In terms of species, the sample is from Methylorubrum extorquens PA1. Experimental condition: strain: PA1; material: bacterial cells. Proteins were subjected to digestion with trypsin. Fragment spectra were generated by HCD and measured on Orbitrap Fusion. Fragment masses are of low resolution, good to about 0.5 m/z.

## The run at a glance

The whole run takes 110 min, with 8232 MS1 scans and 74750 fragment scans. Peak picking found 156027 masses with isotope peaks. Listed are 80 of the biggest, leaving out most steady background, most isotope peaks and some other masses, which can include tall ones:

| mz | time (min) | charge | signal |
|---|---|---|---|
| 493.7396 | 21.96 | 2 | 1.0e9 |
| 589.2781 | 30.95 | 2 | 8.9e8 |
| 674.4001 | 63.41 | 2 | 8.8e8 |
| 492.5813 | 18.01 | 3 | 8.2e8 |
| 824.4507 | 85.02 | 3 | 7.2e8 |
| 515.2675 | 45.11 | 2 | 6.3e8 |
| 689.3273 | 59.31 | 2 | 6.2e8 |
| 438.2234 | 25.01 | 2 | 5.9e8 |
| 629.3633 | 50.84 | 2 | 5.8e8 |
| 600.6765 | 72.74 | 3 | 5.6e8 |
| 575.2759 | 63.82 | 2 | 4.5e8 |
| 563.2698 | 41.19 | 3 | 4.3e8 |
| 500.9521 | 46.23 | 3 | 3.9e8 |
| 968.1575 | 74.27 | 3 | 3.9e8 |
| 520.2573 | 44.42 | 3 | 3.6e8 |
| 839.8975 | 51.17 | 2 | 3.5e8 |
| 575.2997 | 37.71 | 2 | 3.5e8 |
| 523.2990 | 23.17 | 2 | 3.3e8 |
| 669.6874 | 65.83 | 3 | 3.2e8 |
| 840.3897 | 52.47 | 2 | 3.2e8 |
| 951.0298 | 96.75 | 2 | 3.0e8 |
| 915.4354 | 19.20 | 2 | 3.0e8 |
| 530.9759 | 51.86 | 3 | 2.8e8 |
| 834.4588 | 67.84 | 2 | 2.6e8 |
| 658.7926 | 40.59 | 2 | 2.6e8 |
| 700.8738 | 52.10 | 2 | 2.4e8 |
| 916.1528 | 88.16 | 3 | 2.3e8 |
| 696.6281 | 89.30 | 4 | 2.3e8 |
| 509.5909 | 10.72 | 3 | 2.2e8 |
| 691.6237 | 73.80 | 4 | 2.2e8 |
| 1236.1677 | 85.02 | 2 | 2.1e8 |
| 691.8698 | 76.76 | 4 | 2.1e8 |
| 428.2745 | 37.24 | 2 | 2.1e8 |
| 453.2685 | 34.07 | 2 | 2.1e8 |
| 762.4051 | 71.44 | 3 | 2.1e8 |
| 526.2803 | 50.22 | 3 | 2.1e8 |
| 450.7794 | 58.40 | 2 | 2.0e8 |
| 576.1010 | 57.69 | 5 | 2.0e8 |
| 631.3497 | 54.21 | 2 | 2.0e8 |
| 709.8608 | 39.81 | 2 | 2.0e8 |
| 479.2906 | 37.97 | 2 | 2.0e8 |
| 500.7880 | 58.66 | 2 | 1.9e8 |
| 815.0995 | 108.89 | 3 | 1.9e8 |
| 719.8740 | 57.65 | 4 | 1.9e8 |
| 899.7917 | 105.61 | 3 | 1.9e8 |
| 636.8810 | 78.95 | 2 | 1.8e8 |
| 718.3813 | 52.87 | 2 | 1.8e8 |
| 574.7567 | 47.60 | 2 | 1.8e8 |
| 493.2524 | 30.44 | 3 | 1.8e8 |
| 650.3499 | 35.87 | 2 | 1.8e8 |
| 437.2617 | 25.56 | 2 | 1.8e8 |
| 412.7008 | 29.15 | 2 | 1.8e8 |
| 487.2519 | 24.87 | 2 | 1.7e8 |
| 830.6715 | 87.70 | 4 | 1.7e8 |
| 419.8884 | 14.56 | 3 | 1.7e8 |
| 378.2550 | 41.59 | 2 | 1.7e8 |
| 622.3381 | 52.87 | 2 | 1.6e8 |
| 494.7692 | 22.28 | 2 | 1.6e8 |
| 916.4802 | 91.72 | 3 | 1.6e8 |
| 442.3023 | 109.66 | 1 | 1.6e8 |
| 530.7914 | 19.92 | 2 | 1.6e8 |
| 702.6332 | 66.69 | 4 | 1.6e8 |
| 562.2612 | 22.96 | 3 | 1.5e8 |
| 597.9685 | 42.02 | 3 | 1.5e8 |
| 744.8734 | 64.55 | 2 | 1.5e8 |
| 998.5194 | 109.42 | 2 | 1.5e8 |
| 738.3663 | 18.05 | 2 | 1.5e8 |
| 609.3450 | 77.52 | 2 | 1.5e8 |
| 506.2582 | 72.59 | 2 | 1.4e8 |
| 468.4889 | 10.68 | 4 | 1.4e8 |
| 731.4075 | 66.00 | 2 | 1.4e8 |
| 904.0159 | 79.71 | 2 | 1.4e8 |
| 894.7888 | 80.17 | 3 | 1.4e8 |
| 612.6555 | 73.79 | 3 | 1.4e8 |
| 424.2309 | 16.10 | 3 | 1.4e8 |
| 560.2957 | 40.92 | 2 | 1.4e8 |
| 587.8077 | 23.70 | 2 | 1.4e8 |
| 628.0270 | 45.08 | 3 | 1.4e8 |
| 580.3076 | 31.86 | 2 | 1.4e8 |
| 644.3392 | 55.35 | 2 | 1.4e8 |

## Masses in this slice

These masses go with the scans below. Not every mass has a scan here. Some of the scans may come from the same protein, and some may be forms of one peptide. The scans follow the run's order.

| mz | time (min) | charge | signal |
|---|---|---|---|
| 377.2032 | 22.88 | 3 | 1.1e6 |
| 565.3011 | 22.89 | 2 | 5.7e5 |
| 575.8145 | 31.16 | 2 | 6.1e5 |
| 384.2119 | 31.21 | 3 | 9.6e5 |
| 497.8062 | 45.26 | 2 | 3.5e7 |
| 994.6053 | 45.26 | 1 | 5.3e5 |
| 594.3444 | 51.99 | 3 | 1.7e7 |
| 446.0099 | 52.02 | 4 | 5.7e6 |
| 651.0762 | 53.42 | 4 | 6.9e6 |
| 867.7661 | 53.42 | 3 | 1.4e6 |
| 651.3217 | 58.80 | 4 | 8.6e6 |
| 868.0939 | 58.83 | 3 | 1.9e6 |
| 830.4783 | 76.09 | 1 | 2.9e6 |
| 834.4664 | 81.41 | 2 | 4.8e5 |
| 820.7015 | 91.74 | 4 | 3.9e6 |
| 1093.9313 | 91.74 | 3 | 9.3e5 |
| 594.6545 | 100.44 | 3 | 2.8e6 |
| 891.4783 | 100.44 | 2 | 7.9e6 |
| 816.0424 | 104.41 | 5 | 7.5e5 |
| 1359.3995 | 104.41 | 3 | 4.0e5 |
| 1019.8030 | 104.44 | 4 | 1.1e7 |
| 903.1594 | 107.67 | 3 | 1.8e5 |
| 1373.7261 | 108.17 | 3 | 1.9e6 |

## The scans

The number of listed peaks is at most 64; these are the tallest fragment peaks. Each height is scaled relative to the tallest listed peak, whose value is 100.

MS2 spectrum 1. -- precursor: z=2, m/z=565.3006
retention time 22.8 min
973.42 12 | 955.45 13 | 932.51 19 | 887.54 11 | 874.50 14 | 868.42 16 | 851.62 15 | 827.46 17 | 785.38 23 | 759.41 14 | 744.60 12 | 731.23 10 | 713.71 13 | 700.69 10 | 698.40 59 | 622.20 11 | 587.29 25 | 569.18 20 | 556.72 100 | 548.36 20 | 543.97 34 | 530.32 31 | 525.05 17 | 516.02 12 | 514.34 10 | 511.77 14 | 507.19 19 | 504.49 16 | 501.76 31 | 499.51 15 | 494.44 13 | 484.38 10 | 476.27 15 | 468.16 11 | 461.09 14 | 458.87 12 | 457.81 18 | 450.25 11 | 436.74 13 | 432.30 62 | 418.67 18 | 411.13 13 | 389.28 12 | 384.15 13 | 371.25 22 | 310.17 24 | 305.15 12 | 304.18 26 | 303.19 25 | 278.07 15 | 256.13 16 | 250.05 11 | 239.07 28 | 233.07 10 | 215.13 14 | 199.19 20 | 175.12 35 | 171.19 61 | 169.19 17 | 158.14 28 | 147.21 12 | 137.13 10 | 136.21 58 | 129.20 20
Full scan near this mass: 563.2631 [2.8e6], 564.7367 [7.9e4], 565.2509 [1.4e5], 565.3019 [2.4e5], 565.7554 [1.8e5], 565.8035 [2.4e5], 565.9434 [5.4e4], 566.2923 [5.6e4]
Shortlist:
  VRDLVDEAGR (99%)
Source protein: Regulatory protein PhyR (phyR, A0A1S1P885, Methylorubrum extorquens)
Fragment annotation: 175.12 y1+; 303.19 y3+; 432.30 y4+; 759.41 y7+; 874.50 y8+; 516.02 y9++; 256.13 b2+; 371.25 b3+; 484.38 b4+; 698.40 b6+; 827.46 b7+; 955.45 b9+; 158.14 y1-NH3+; 215.13 y2-NH3+; 239.07 b2-NH3+; 556.72 parent-H2O++

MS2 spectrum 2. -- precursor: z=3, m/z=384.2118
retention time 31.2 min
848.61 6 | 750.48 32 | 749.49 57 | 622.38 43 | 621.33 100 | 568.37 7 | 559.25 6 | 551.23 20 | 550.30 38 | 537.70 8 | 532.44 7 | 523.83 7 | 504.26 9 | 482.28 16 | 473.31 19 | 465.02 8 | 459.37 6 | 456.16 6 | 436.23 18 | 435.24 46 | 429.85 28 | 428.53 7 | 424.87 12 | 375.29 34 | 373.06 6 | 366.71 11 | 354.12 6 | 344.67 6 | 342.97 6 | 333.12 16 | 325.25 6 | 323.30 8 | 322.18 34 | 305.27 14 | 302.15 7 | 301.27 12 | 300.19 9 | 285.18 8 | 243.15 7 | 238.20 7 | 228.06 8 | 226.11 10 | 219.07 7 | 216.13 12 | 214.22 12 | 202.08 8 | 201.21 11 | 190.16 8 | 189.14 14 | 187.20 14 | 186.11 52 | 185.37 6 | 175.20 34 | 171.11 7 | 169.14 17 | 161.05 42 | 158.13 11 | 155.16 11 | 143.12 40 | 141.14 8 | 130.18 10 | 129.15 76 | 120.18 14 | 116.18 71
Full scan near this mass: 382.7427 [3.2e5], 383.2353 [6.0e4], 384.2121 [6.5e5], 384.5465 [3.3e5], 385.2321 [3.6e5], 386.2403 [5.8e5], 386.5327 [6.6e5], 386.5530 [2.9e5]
Shortlist:
  STNVKADLFR (99%)
Source protein: Regulatory protein PhyR (phyR, A0A1S1P885, Methylorubrum extorquens)
Fragment annotation: 175.20 y1+; 322.18 y2+; 435.24 y3+; 550.30 y4+; 621.33 y5+; 749.49 y6+; 375.29 y6++; 848.61 y7+; 424.87 y7++; 532.44 y9++; 189.14 b2+; 301.27 b6++; 158.13 y1-NH3+; 171.11 b2-H2O+; 285.18 b3-H2O+; 161.05 a2+; 366.71 y6-NH3++ or y6-H2O++; 120.18 immonium F; 436.23 y3+ isotope; 622.38 y5+ isotope; 750.48 y6+ isotope

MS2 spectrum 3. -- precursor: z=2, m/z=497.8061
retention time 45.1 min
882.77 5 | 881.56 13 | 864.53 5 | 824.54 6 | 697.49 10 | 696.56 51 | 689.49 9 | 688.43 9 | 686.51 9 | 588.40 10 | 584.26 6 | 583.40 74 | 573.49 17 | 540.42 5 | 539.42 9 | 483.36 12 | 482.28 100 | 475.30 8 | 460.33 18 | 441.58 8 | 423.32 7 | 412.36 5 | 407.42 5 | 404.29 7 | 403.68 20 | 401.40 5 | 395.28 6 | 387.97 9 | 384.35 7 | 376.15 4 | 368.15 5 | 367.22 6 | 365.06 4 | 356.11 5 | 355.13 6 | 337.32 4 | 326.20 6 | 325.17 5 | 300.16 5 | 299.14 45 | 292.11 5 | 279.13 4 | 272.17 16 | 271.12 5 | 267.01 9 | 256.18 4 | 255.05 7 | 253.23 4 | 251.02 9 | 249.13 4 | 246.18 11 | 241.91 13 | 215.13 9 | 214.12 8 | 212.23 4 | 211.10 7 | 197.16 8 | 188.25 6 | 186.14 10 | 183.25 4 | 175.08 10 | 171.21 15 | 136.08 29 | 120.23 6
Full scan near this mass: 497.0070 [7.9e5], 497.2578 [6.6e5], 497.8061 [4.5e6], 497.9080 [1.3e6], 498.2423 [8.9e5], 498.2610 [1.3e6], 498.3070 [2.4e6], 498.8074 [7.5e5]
Shortlist:
  LGQITPLPR (99%)
Source protein: Regulatory protein PhyR (phyR, A0A1S1P885, Methylorubrum extorquens)
Fragment annotation: 175.08 y1+; 272.17 y2+; 482.28 y4+; 241.91 y4++; 583.40 y5+; 696.56 y6+; 824.54 y7+; 881.56 y8+; 171.21 b2+; 299.14 b3+; 412.36 b4+; 367.22 y3-H2O+; 864.53 y8-NH3+; 395.28 b4-NH3+; 271.12 a3+; 483.36 y4+ isotope; 584.26 y5+ isotope; 697.49 y6+ isotope

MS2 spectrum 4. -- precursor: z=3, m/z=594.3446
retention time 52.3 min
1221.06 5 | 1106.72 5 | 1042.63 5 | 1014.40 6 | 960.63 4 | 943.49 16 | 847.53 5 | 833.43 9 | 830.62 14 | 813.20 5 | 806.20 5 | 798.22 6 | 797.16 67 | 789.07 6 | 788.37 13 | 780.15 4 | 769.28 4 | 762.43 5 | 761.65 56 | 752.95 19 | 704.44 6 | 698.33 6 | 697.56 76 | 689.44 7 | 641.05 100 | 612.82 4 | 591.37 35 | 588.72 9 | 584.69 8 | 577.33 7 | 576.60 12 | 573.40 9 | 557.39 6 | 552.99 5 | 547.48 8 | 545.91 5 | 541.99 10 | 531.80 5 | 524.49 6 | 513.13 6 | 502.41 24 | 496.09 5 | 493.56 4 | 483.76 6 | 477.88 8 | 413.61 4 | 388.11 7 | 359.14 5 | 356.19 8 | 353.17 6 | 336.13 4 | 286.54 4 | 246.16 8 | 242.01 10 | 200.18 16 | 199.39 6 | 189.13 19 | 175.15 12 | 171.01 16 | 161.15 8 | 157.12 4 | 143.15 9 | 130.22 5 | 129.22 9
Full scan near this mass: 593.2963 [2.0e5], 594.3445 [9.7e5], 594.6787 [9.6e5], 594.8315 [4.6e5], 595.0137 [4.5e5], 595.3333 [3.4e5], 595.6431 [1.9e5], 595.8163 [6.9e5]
Shortlist:
  STAQLVVQHLPYLRR (99%)
Source protein: Regulatory protein PhyR (phyR, A0A1S1P885, Methylorubrum extorquens)
Fragment annotation: 175.15 y1+; 704.44 y5+; 477.88 y7++; 541.99 y8++; 591.37 y9++; 641.05 y10++; 697.56 y11++; 761.65 y12++; 797.16 y13++; 847.53 y14++; 189.13 b2+; 388.11 b4+; 157.12 y1-H2O+; 171.01 b2-H2O+; 242.01 b3-H2O+; 161.15 a2+; 752.95 y12-NH3++ or y12-H2O++; 588.72 parent-H2O+++

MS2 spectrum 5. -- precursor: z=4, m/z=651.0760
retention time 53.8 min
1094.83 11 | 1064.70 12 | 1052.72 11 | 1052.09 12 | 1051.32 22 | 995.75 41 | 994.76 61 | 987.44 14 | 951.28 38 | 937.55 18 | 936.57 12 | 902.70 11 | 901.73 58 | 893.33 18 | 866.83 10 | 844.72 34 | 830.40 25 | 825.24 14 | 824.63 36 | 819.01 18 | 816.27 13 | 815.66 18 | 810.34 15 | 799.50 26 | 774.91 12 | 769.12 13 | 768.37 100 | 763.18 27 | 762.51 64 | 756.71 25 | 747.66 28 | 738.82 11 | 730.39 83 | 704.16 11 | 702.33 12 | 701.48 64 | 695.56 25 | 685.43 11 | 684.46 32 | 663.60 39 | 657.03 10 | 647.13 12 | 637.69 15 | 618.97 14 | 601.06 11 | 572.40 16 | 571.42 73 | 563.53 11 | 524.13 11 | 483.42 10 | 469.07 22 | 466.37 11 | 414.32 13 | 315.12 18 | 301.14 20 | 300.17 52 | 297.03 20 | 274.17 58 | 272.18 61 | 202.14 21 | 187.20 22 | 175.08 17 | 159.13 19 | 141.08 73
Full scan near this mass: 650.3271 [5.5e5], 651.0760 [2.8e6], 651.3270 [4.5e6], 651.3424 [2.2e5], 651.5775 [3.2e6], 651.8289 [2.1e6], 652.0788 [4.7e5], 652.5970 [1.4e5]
Shortlist:
  IWNSLSVNGHSDQVQHDLPAEVR (99%)
Source protein: Regulatory protein PhyR (phyR, A0A1S1P885, Methylorubrum extorquens)
Fragment annotation: 175.08 y1+; 274.17 y2+; 202.14 y3++; 571.42 y5+; 684.46 y6+; 799.50 y7+; 936.57 y8+; 469.07 y8++; 704.16 y12++; 747.66 y13++; 816.27 y14++; 844.72 y15++; 563.53 y15+++; 901.73 y16++; 951.28 y17++; 994.76 y18++; 663.60 y18+++; 1051.32 y19++; 1094.83 y20++; 730.39 y20+++; 768.37 y21+++; 830.40 y22+++; 300.17 b2+; 414.32 b3+; 701.48 b6+; 272.18 a2+; 1064.70 y9+ or b19++; 159.13 immonium W; 572.40 y5+ isotope; 685.43 y6+ isotope; 702.33 b6+ isotope

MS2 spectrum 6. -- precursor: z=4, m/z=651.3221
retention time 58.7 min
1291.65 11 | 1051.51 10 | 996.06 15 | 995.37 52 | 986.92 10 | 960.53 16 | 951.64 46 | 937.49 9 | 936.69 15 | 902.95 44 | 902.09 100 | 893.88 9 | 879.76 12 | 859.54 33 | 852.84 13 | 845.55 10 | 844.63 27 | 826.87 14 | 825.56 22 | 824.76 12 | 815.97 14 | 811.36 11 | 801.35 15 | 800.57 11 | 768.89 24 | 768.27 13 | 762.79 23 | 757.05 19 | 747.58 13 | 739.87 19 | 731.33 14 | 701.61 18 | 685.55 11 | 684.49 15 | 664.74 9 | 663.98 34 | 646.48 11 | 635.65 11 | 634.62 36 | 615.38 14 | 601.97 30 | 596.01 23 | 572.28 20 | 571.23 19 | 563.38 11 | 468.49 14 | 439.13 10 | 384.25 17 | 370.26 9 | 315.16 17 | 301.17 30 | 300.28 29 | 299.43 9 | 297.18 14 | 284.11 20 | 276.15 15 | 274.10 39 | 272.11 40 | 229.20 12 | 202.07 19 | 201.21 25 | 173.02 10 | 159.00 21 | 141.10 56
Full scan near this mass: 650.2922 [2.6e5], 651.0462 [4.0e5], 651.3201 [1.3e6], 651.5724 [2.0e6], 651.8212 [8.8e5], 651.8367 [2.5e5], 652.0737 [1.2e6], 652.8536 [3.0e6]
Compared with scan 5, the neutral mass is about 0.98 Da heavier. Shared peaks include that scan's y13++, y14++, y15++, y15+++, y16++, y17++, y18+++ and y19++.
Shortlist:
  IWNSLSVN(deam)GHSDQVQHDLPAEVR (90%)
Source protein: Regulatory protein PhyR (phyR, A0A1S1P885, Methylorubrum extorquens)
Fragment annotation: 274.10 y2+; 571.23 y5+; 684.49 y6+; 1291.65 y11+; 646.48 y11++; 747.58 y13++; 815.97 y14++; 844.63 y15++; 563.38 y15+++; 902.09 y16++; 951.64 y17++; 634.62 y17+++; 995.37 y18++; 663.98 y18+++; 1051.51 y19++; 300.28 b2+; 272.11 a2+; 159.00 immonium W

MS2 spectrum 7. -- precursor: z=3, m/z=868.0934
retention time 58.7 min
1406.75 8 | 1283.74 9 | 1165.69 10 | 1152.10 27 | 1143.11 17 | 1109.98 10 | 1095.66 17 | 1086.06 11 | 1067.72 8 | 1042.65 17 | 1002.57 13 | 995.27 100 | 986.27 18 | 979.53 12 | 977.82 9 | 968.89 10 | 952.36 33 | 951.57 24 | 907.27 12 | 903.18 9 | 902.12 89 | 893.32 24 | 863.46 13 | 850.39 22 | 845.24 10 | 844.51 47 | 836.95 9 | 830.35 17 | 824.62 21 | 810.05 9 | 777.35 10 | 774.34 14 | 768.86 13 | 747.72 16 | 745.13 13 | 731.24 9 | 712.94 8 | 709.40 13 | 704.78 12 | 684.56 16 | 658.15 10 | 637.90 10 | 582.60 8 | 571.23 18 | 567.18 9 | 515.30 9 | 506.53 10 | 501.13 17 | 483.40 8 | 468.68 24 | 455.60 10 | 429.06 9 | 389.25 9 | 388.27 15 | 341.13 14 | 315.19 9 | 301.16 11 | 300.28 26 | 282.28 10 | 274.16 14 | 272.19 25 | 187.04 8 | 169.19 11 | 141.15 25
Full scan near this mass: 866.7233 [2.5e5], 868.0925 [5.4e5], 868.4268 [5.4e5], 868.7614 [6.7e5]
Same neutral mass as scan 6, at another charge and at about the same time. The peaks in common include scan 6's b2+, y2+, y5+, y6+, y13++, y15++, y16++ and y18++.
Shortlist:
  IWNSLSVN(deam)GHSDQVQHDLPAEVR (95%)
Source protein: Regulatory protein PhyR (phyR, A0A1S1P885, Methylorubrum extorquens)
Fragment annotation: 274.16 y2+; 571.23 y5+; 684.56 y6+; 468.68 y8++; 1406.75 y12+; 747.72 y13++; 844.51 y15++; 902.12 y16++; 995.27 y18++; 1152.10 y21++; 300.28 b2+; 501.13 b4+; 777.35 b21+++; 272.19 a2+

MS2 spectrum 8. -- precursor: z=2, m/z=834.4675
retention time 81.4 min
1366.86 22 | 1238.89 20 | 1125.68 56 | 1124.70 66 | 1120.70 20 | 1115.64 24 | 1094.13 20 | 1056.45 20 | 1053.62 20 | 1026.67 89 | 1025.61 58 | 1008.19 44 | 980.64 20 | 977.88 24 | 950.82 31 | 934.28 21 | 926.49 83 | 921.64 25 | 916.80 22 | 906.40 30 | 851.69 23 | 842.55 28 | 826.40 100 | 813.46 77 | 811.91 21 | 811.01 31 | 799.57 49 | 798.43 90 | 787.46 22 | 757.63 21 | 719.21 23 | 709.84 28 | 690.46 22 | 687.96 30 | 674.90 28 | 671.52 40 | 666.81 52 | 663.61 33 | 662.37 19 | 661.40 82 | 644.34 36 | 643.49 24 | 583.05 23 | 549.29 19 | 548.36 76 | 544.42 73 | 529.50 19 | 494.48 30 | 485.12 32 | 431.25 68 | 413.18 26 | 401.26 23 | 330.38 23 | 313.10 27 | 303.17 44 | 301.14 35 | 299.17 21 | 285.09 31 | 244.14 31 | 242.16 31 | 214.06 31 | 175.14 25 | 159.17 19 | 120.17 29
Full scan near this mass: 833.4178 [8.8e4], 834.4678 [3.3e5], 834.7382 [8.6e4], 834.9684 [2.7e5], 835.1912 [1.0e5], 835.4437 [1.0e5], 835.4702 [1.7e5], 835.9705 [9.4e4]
Shortlist:
  (carb)-STAQLVVQHLPYLR (85%)
Source protein: Regulatory protein PhyR (phyR, A0A1S1P885, Methylorubrum extorquens)
Fragment annotation: 175.14 y1+; 548.36 y4+; 661.40 y5+; 798.43 y6+; 926.49 y7+; 1025.61 y8+; 1124.70 y9+; 719.21 y12++; 303.17 b3+; 431.25 b4+; 544.42 b5+; 1120.70 b10+; 214.06 b2-H2O+; 285.09 b3-H2O+; 413.18 b4-H2O+; 842.55 a8+; 643.49 b6+ or y5-H2O+; 549.29 y4+ isotope; 662.37 y5+ isotope; 799.57 y6+ isotope; 1125.68 y9+ isotope

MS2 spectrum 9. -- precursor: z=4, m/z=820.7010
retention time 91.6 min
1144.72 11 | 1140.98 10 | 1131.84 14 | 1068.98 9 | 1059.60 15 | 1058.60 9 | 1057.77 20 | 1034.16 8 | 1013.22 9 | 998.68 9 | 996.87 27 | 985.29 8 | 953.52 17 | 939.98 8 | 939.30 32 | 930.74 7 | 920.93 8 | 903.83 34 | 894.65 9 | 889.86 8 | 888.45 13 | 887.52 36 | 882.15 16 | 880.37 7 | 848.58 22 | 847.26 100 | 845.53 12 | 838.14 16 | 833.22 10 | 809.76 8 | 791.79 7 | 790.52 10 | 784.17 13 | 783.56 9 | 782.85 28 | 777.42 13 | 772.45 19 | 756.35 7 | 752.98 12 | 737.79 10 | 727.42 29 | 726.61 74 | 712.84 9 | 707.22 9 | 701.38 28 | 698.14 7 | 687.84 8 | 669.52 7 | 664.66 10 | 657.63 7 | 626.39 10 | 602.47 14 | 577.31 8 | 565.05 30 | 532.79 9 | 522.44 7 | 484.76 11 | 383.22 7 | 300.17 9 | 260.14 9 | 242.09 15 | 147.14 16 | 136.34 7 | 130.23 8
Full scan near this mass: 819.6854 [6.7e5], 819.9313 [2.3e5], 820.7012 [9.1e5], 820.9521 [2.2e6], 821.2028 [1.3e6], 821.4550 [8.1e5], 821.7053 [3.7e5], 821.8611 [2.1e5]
Shortlist:
  IASESKRPGLILADIQLADGSSGLDAVNDLLK (99%)
Source protein: Regulatory protein PhyR (phyR, A0A1S1P885, Methylorubrum extorquens)
Fragment annotation: 147.14 y1+; 260.14 y2+; 602.47 y5+; 701.38 y6+; 887.52 y8+; 1144.72 y11+; 577.31 b11++; 726.61 b14++; 847.26 b16++; 903.83 b17++; 939.30 b18++; 626.39 b18+++; 996.87 b19++; 1068.98 b21++; 1140.98 b23++; 383.22 b4-H2O+; 838.14 b16-H2O++; 894.65 b17-H2O++; 1059.60 b21-H2O++; 1131.84 b23-H2O++; 772.45 y7+ or b7+; 888.45 y8+ isotope

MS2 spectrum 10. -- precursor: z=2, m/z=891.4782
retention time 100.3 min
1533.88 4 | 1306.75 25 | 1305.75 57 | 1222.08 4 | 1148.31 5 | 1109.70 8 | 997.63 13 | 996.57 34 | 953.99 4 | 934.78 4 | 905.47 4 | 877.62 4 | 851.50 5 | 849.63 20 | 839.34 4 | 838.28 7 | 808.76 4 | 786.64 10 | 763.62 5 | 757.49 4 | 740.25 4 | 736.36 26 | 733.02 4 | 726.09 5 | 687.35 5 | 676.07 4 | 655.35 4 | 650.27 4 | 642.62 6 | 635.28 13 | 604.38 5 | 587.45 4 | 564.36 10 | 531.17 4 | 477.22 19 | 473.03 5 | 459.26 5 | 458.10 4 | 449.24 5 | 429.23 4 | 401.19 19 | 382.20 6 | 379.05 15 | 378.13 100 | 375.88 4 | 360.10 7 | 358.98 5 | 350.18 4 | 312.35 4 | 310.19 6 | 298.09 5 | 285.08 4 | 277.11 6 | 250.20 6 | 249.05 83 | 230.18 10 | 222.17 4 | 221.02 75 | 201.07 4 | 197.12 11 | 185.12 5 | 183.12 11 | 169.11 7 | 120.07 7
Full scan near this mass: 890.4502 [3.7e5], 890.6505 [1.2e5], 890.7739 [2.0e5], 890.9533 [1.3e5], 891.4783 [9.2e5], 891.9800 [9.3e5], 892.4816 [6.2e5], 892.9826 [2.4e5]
Shortlist:
  TFEVPVIFITAYPER (99%)
Source protein: Regulatory protein PhyR (phyR, A0A1S1P885, Methylorubrum extorquens)
Fragment annotation: 401.19 y3+; 564.36 y4+; 635.28 y5+; 736.36 y6+; 849.63 y7+; 996.57 y8+; 1109.70 y9+; 1305.75 y11+; 1533.88 y13+; 249.05 b2+; 378.13 b3+; 477.22 b4+; 786.64 b7+; 360.10 b3-H2O+; 459.26 b4-H2O+; 655.35 b6-H2O+; 221.02 a2+; 350.18 a3+; 449.24 a4+; 905.47 a8+; 120.07 immonium F; 379.05 b3+ isotope; 997.63 y8+ isotope; 1306.75 y11+ isotope

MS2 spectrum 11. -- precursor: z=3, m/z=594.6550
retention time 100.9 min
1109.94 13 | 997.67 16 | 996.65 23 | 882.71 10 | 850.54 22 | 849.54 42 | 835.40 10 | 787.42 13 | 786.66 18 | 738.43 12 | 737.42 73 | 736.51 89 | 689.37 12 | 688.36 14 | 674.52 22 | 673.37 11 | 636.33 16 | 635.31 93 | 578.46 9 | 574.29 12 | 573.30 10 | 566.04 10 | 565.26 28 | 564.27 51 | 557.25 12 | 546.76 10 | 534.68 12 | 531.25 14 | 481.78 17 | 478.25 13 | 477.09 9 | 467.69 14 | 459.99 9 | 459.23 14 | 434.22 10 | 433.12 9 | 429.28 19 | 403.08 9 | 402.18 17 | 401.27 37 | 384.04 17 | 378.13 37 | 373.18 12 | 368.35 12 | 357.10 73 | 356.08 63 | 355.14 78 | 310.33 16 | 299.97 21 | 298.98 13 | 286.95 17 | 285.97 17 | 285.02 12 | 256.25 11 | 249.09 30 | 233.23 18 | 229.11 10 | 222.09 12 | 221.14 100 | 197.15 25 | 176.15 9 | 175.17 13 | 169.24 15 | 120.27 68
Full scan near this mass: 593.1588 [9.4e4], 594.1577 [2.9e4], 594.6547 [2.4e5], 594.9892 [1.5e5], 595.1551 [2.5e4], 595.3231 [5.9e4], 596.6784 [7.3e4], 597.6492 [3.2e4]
Same neutral mass as scan 10, at another charge. Shared peaks include scan 10's b4+, b7+, y3+, y4+, y5+, y6+, y7+ and y8+.
Shortlist:
  TFEVPVIFITAYPER (99%)
Source protein: Regulatory protein PhyR (phyR, A0A1S1P885, Methylorubrum extorquens)
Fragment annotation: 175.17 y1+; 401.27 y3+; 564.27 y4+; 635.31 y5+; 736.51 y6+; 849.54 y7+; 996.65 y8+; 249.09 b2+; 378.13 b3+; 477.09 b4+; 574.29 b5+; 673.37 b6+; 786.66 b7+; 467.69 b8++; 459.23 b4-H2O+; 221.14 a2+; 120.27 immonium F; 636.33 y5+ isotope; 850.54 y7+ isotope; 997.67 y8+ isotope

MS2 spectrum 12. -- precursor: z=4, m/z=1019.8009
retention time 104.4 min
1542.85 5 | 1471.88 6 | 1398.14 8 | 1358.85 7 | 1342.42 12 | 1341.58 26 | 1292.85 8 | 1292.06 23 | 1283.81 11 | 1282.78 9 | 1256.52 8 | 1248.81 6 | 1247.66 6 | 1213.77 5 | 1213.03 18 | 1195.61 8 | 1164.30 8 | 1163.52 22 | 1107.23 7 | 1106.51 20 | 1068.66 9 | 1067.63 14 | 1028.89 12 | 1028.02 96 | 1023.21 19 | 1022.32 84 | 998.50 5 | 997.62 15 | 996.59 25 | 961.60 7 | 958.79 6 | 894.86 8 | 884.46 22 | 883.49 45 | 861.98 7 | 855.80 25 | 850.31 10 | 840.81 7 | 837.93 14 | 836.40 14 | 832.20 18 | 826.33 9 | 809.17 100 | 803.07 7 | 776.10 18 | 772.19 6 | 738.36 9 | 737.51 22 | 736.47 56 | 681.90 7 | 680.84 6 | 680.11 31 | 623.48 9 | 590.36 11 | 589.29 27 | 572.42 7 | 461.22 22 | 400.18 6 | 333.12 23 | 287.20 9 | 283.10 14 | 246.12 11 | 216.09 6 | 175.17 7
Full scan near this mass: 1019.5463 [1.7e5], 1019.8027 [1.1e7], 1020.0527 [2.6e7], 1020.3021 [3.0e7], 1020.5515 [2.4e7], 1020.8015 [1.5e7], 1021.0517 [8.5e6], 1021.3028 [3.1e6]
Shortlist:
  FLTGERPEPAFLIAKPFQPANVSAVISQALFFQQSAR (99%)
Source protein: Regulatory protein PhyR (phyR, A0A1S1P885, Methylorubrum extorquens)
Fragment annotation: 175.17 y1+; 246.12 y2+; 333.12 y3+; 461.22 y4+; 589.29 y5+; 736.47 y6+; 883.49 y7+; 996.59 y8+; 1067.63 y9+; 1195.61 y10+; 1282.78 y11+; 623.48 b11++; 1358.85 b12+; 680.11 b12++; 1471.88 b13+; 1542.85 b14+; 772.19 b14++; 836.40 b15++; 1022.32 b18++; 681.90 b18+++; 1106.51 b20++; 776.10 b21+++; 1213.03 b22++; 809.17 b22+++; 1256.52 b23++; 837.93 b23+++; 1292.06 b24++; 1341.58 b25++; 1398.14 b26++; 1028.02 b29+++; 1248.81 b34+++; 572.42 y5-NH3+; 1163.52 b21++ or b32+++; 590.36 y5+ isotope; 737.51 y6+ isotope; 884.46 y7+ isotope; 997.62 y8+ isotope; 1068.66 y9+ isotope

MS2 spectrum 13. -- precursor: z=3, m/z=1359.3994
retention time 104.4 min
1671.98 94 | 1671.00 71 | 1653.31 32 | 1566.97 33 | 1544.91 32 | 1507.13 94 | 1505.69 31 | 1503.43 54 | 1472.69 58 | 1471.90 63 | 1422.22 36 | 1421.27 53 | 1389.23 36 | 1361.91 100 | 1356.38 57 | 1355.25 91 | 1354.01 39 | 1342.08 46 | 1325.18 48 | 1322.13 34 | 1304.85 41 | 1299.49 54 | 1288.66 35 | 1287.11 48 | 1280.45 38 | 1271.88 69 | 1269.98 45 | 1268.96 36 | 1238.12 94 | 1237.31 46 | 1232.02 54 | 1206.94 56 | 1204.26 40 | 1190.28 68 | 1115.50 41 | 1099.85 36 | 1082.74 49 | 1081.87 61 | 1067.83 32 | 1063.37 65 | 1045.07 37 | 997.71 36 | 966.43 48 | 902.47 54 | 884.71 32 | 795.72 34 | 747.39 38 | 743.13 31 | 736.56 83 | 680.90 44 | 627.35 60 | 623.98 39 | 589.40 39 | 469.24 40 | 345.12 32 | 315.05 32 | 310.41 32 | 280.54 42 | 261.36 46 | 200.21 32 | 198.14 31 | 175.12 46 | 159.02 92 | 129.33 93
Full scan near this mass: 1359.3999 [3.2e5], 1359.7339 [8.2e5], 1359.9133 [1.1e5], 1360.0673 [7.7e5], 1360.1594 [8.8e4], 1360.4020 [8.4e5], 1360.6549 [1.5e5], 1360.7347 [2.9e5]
Same neutral mass as scan 12, at another charge and at about the same time. The peaks in common include that scan's b13+, y1+, y5+, y6+ and y9+.
Shortlist:
  FLTGERPEPAFLIAKPFQPANVSAVISQALFFQQSAR (90%)
Source protein: Regulatory protein PhyR (phyR, A0A1S1P885, Methylorubrum extorquens)
Fragment annotation: 175.12 y1+; 589.40 y5+; 736.56 y6+; 1067.83 y9+; 1081.87 y20++; 261.36 b2+; 1471.90 b13+; 884.71 b16++; 1505.69 b28++; 1671.00 b15+ or b31++

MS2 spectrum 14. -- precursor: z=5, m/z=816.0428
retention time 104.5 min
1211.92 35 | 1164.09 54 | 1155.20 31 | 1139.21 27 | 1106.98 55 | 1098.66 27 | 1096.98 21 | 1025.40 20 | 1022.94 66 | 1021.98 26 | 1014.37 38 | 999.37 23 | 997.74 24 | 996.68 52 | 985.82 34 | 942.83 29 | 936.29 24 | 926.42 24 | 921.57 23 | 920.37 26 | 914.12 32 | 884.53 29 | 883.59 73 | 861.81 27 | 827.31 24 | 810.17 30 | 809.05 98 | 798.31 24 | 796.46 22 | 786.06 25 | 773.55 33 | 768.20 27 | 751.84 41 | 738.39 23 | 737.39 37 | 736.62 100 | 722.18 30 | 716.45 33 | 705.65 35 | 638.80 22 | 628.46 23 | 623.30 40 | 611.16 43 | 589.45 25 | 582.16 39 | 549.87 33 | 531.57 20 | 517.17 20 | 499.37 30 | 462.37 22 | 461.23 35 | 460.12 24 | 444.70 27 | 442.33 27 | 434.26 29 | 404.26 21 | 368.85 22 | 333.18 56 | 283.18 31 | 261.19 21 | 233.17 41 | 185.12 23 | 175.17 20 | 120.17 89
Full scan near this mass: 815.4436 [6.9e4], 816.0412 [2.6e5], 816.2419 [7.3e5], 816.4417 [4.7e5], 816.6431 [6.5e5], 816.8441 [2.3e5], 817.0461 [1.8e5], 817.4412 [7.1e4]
Same neutral mass as scan 13, at another charge and at about the same time. Recurring here: that scan's b2+, y1+, y5+ and y6+.
Shortlist:
  FLTGERPEPAFLIAKPFQPANVSAVISQALFFQQSAR (90%)
Source protein: Regulatory protein PhyR (phyR, A0A1S1P885, Methylorubrum extorquens)
Fragment annotation: 175.17 y1+; 333.18 y3+; 461.23 y4+; 589.45 y5+; 736.62 y6+; 368.85 y6++; 883.59 y7+; 442.33 y7++; 996.68 y8+; 1155.20 y21++; 261.19 b2+; 1098.66 b10+; 549.87 b10++; 809.05 b22+++; 861.81 b24+++; 233.17 a2+; 827.31 y15++ or b15-H2O++; 120.17 immonium F; 884.53 y7+ isotope; 997.74 y8+ isotope

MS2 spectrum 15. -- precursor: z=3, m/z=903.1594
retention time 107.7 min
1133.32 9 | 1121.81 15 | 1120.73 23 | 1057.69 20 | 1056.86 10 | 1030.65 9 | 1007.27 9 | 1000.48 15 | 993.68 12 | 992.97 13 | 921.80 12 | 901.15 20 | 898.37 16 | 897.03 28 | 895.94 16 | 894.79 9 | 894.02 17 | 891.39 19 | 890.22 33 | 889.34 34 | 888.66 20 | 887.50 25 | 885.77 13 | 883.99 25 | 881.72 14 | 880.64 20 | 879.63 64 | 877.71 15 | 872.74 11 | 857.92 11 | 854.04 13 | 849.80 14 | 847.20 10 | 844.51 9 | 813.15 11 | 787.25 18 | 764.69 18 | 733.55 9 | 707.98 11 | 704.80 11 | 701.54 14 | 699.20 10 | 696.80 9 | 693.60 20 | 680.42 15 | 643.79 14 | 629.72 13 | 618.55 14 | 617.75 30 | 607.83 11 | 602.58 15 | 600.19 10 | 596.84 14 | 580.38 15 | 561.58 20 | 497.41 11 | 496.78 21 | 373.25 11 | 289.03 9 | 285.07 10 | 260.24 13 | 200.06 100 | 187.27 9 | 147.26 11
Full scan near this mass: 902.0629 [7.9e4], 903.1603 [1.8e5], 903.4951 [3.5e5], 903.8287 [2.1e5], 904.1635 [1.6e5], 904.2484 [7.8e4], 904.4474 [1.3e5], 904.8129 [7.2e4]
Relative to scan 9, this peptide measures about 572.32 Da lighter. Recurring here: scan 9's y1+, y2+, y5+, y6+ and y8+. Shifted by that mass, divided by the ion's charge: that scan's b17++ to 617.75 (b11++ here).
Shortlist:
  (carb)-RPGLILADIQLADGSSGLDAVNDLLK (85%)
Source protein: Regulatory protein PhyR (phyR, A0A1S1P885, Methylorubrum extorquens)
Fragment annotation: 147.26 y1+; 260.24 y2+; 373.25 y3+; 187.27 y3++; 602.58 y5+; 701.54 y6+; 887.50 y8+; 1000.48 y9+; 1057.69 y10+; 200.06 b1+; 580.38 b5+; 693.60 b6+; 764.69 b7+; 879.63 b8+; 1120.73 b10+; 617.75 b11++; 880.64 b8+ isotope; 1121.81 b10+ isotope

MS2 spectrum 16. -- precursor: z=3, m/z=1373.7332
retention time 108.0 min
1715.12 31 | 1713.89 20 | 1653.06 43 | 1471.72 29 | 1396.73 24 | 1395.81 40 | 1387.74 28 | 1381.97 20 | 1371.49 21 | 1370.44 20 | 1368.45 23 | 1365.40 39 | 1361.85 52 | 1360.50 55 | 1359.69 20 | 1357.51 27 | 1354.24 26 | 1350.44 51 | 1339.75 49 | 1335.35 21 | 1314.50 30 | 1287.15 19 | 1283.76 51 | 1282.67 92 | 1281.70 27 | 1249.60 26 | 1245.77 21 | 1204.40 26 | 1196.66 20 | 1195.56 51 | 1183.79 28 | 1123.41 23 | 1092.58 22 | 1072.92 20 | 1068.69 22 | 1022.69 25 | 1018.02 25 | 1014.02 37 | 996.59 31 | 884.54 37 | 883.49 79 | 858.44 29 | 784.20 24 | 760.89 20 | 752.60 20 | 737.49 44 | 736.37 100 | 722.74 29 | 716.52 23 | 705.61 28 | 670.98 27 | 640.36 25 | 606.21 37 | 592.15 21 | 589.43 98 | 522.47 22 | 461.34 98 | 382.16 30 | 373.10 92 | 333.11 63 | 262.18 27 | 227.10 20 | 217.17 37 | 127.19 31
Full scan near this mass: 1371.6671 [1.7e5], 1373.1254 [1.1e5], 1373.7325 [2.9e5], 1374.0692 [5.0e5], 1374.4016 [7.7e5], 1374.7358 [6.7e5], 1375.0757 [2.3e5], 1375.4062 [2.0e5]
Shortlist:
  FLTGERPEPAFLIAK(carb)PFQPANVSAVISQALFFQQSAR (40%)
Source protein: Regulatory protein PhyR (phyR, A0A1S1P885, Methylorubrum extorquens), if the peptide is right
Fragment annotation: 333.11 y3+; 461.34 y4+; 589.43 y5+; 736.37 y6+; 883.49 y7+; 996.59 y8+; 1195.56 y10+; 1282.67 y11+; 1395.81 y12+; 1653.06 y15+; 1018.02 y19++; 1287.15 y35+++; 1245.77 b11+; 1471.72 b13+; 1713.89 b15+; 1092.58 b19++; 737.49 y6+ isotope; 884.54 y7+ isotope; 1196.66 y10+ isotope; 1283.76 y11+ isotope; 1396.73 y12+ isotope

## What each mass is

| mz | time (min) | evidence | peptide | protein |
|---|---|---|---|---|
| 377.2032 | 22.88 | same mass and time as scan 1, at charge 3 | VRDLVDEAGR | phyR |
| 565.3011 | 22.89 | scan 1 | VRDLVDEAGR | phyR |
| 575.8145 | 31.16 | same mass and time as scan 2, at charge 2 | STNVKADLFR | phyR |
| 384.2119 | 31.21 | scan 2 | STNVKADLFR | phyR |
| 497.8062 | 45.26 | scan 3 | LGQITPLPR | phyR |
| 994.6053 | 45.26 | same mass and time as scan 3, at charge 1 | LGQITPLPR | phyR |
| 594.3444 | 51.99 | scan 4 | STAQLVVQHLPYLRR | phyR |
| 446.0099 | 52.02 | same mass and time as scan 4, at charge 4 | STAQLVVQHLPYLRR | phyR |
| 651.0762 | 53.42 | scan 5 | IWNSLSVNGHSDQVQHDLPAEVR | phyR |
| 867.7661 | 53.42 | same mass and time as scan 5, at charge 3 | IWNSLSVNGHSDQVQHDLPAEVR | phyR |
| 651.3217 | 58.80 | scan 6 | IWNSLSVN(deam)GHSDQVQHDLPAEVR | phyR |
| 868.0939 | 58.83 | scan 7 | IWNSLSVN(deam)GHSDQVQHDLPAEVR | phyR |
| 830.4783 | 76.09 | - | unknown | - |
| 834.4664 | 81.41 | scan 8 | (carb)-STAQLVVQHLPYLR | phyR |
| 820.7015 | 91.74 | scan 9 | IASESKRPGLILADIQLADGSSGLDAVNDLLK | phyR |
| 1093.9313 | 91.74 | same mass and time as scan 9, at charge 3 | IASESKRPGLILADIQLADGSSGLDAVNDLLK | phyR |
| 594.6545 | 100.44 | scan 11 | TFEVPVIFITAYPER | phyR |
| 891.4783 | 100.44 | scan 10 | TFEVPVIFITAYPER | phyR |
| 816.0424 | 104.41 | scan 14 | FLTGERPEPAFLIAKPFQPANVSAVISQALFFQQSAR | phyR |
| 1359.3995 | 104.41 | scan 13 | FLTGERPEPAFLIAKPFQPANVSAVISQALFFQQSAR | phyR |
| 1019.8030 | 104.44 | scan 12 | FLTGERPEPAFLIAKPFQPANVSAVISQALFFQQSAR | phyR |
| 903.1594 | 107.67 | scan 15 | (carb)-RPGLILADIQLADGSSGLDAVNDLLK | phyR |
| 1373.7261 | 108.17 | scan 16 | FLTGERPEPAFLIAK(carb)PFQPANVSAVISQALFFQQSAR (only a guess) | phyR, if the peptide is right |

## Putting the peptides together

- Scans 1, 2, 3, 4, 5, 6, 7, 8, 9, 10, 11, 12, 13, 14 and 15: 10 peptides of Regulatory protein PhyR (phyR, A0A1S1P885, Methylorubrum extorquens). These scans cover residues 2-16, 49-58, 63-94, 121-130 and 177-260 of its 267 residues. Scan 16 may belong here too.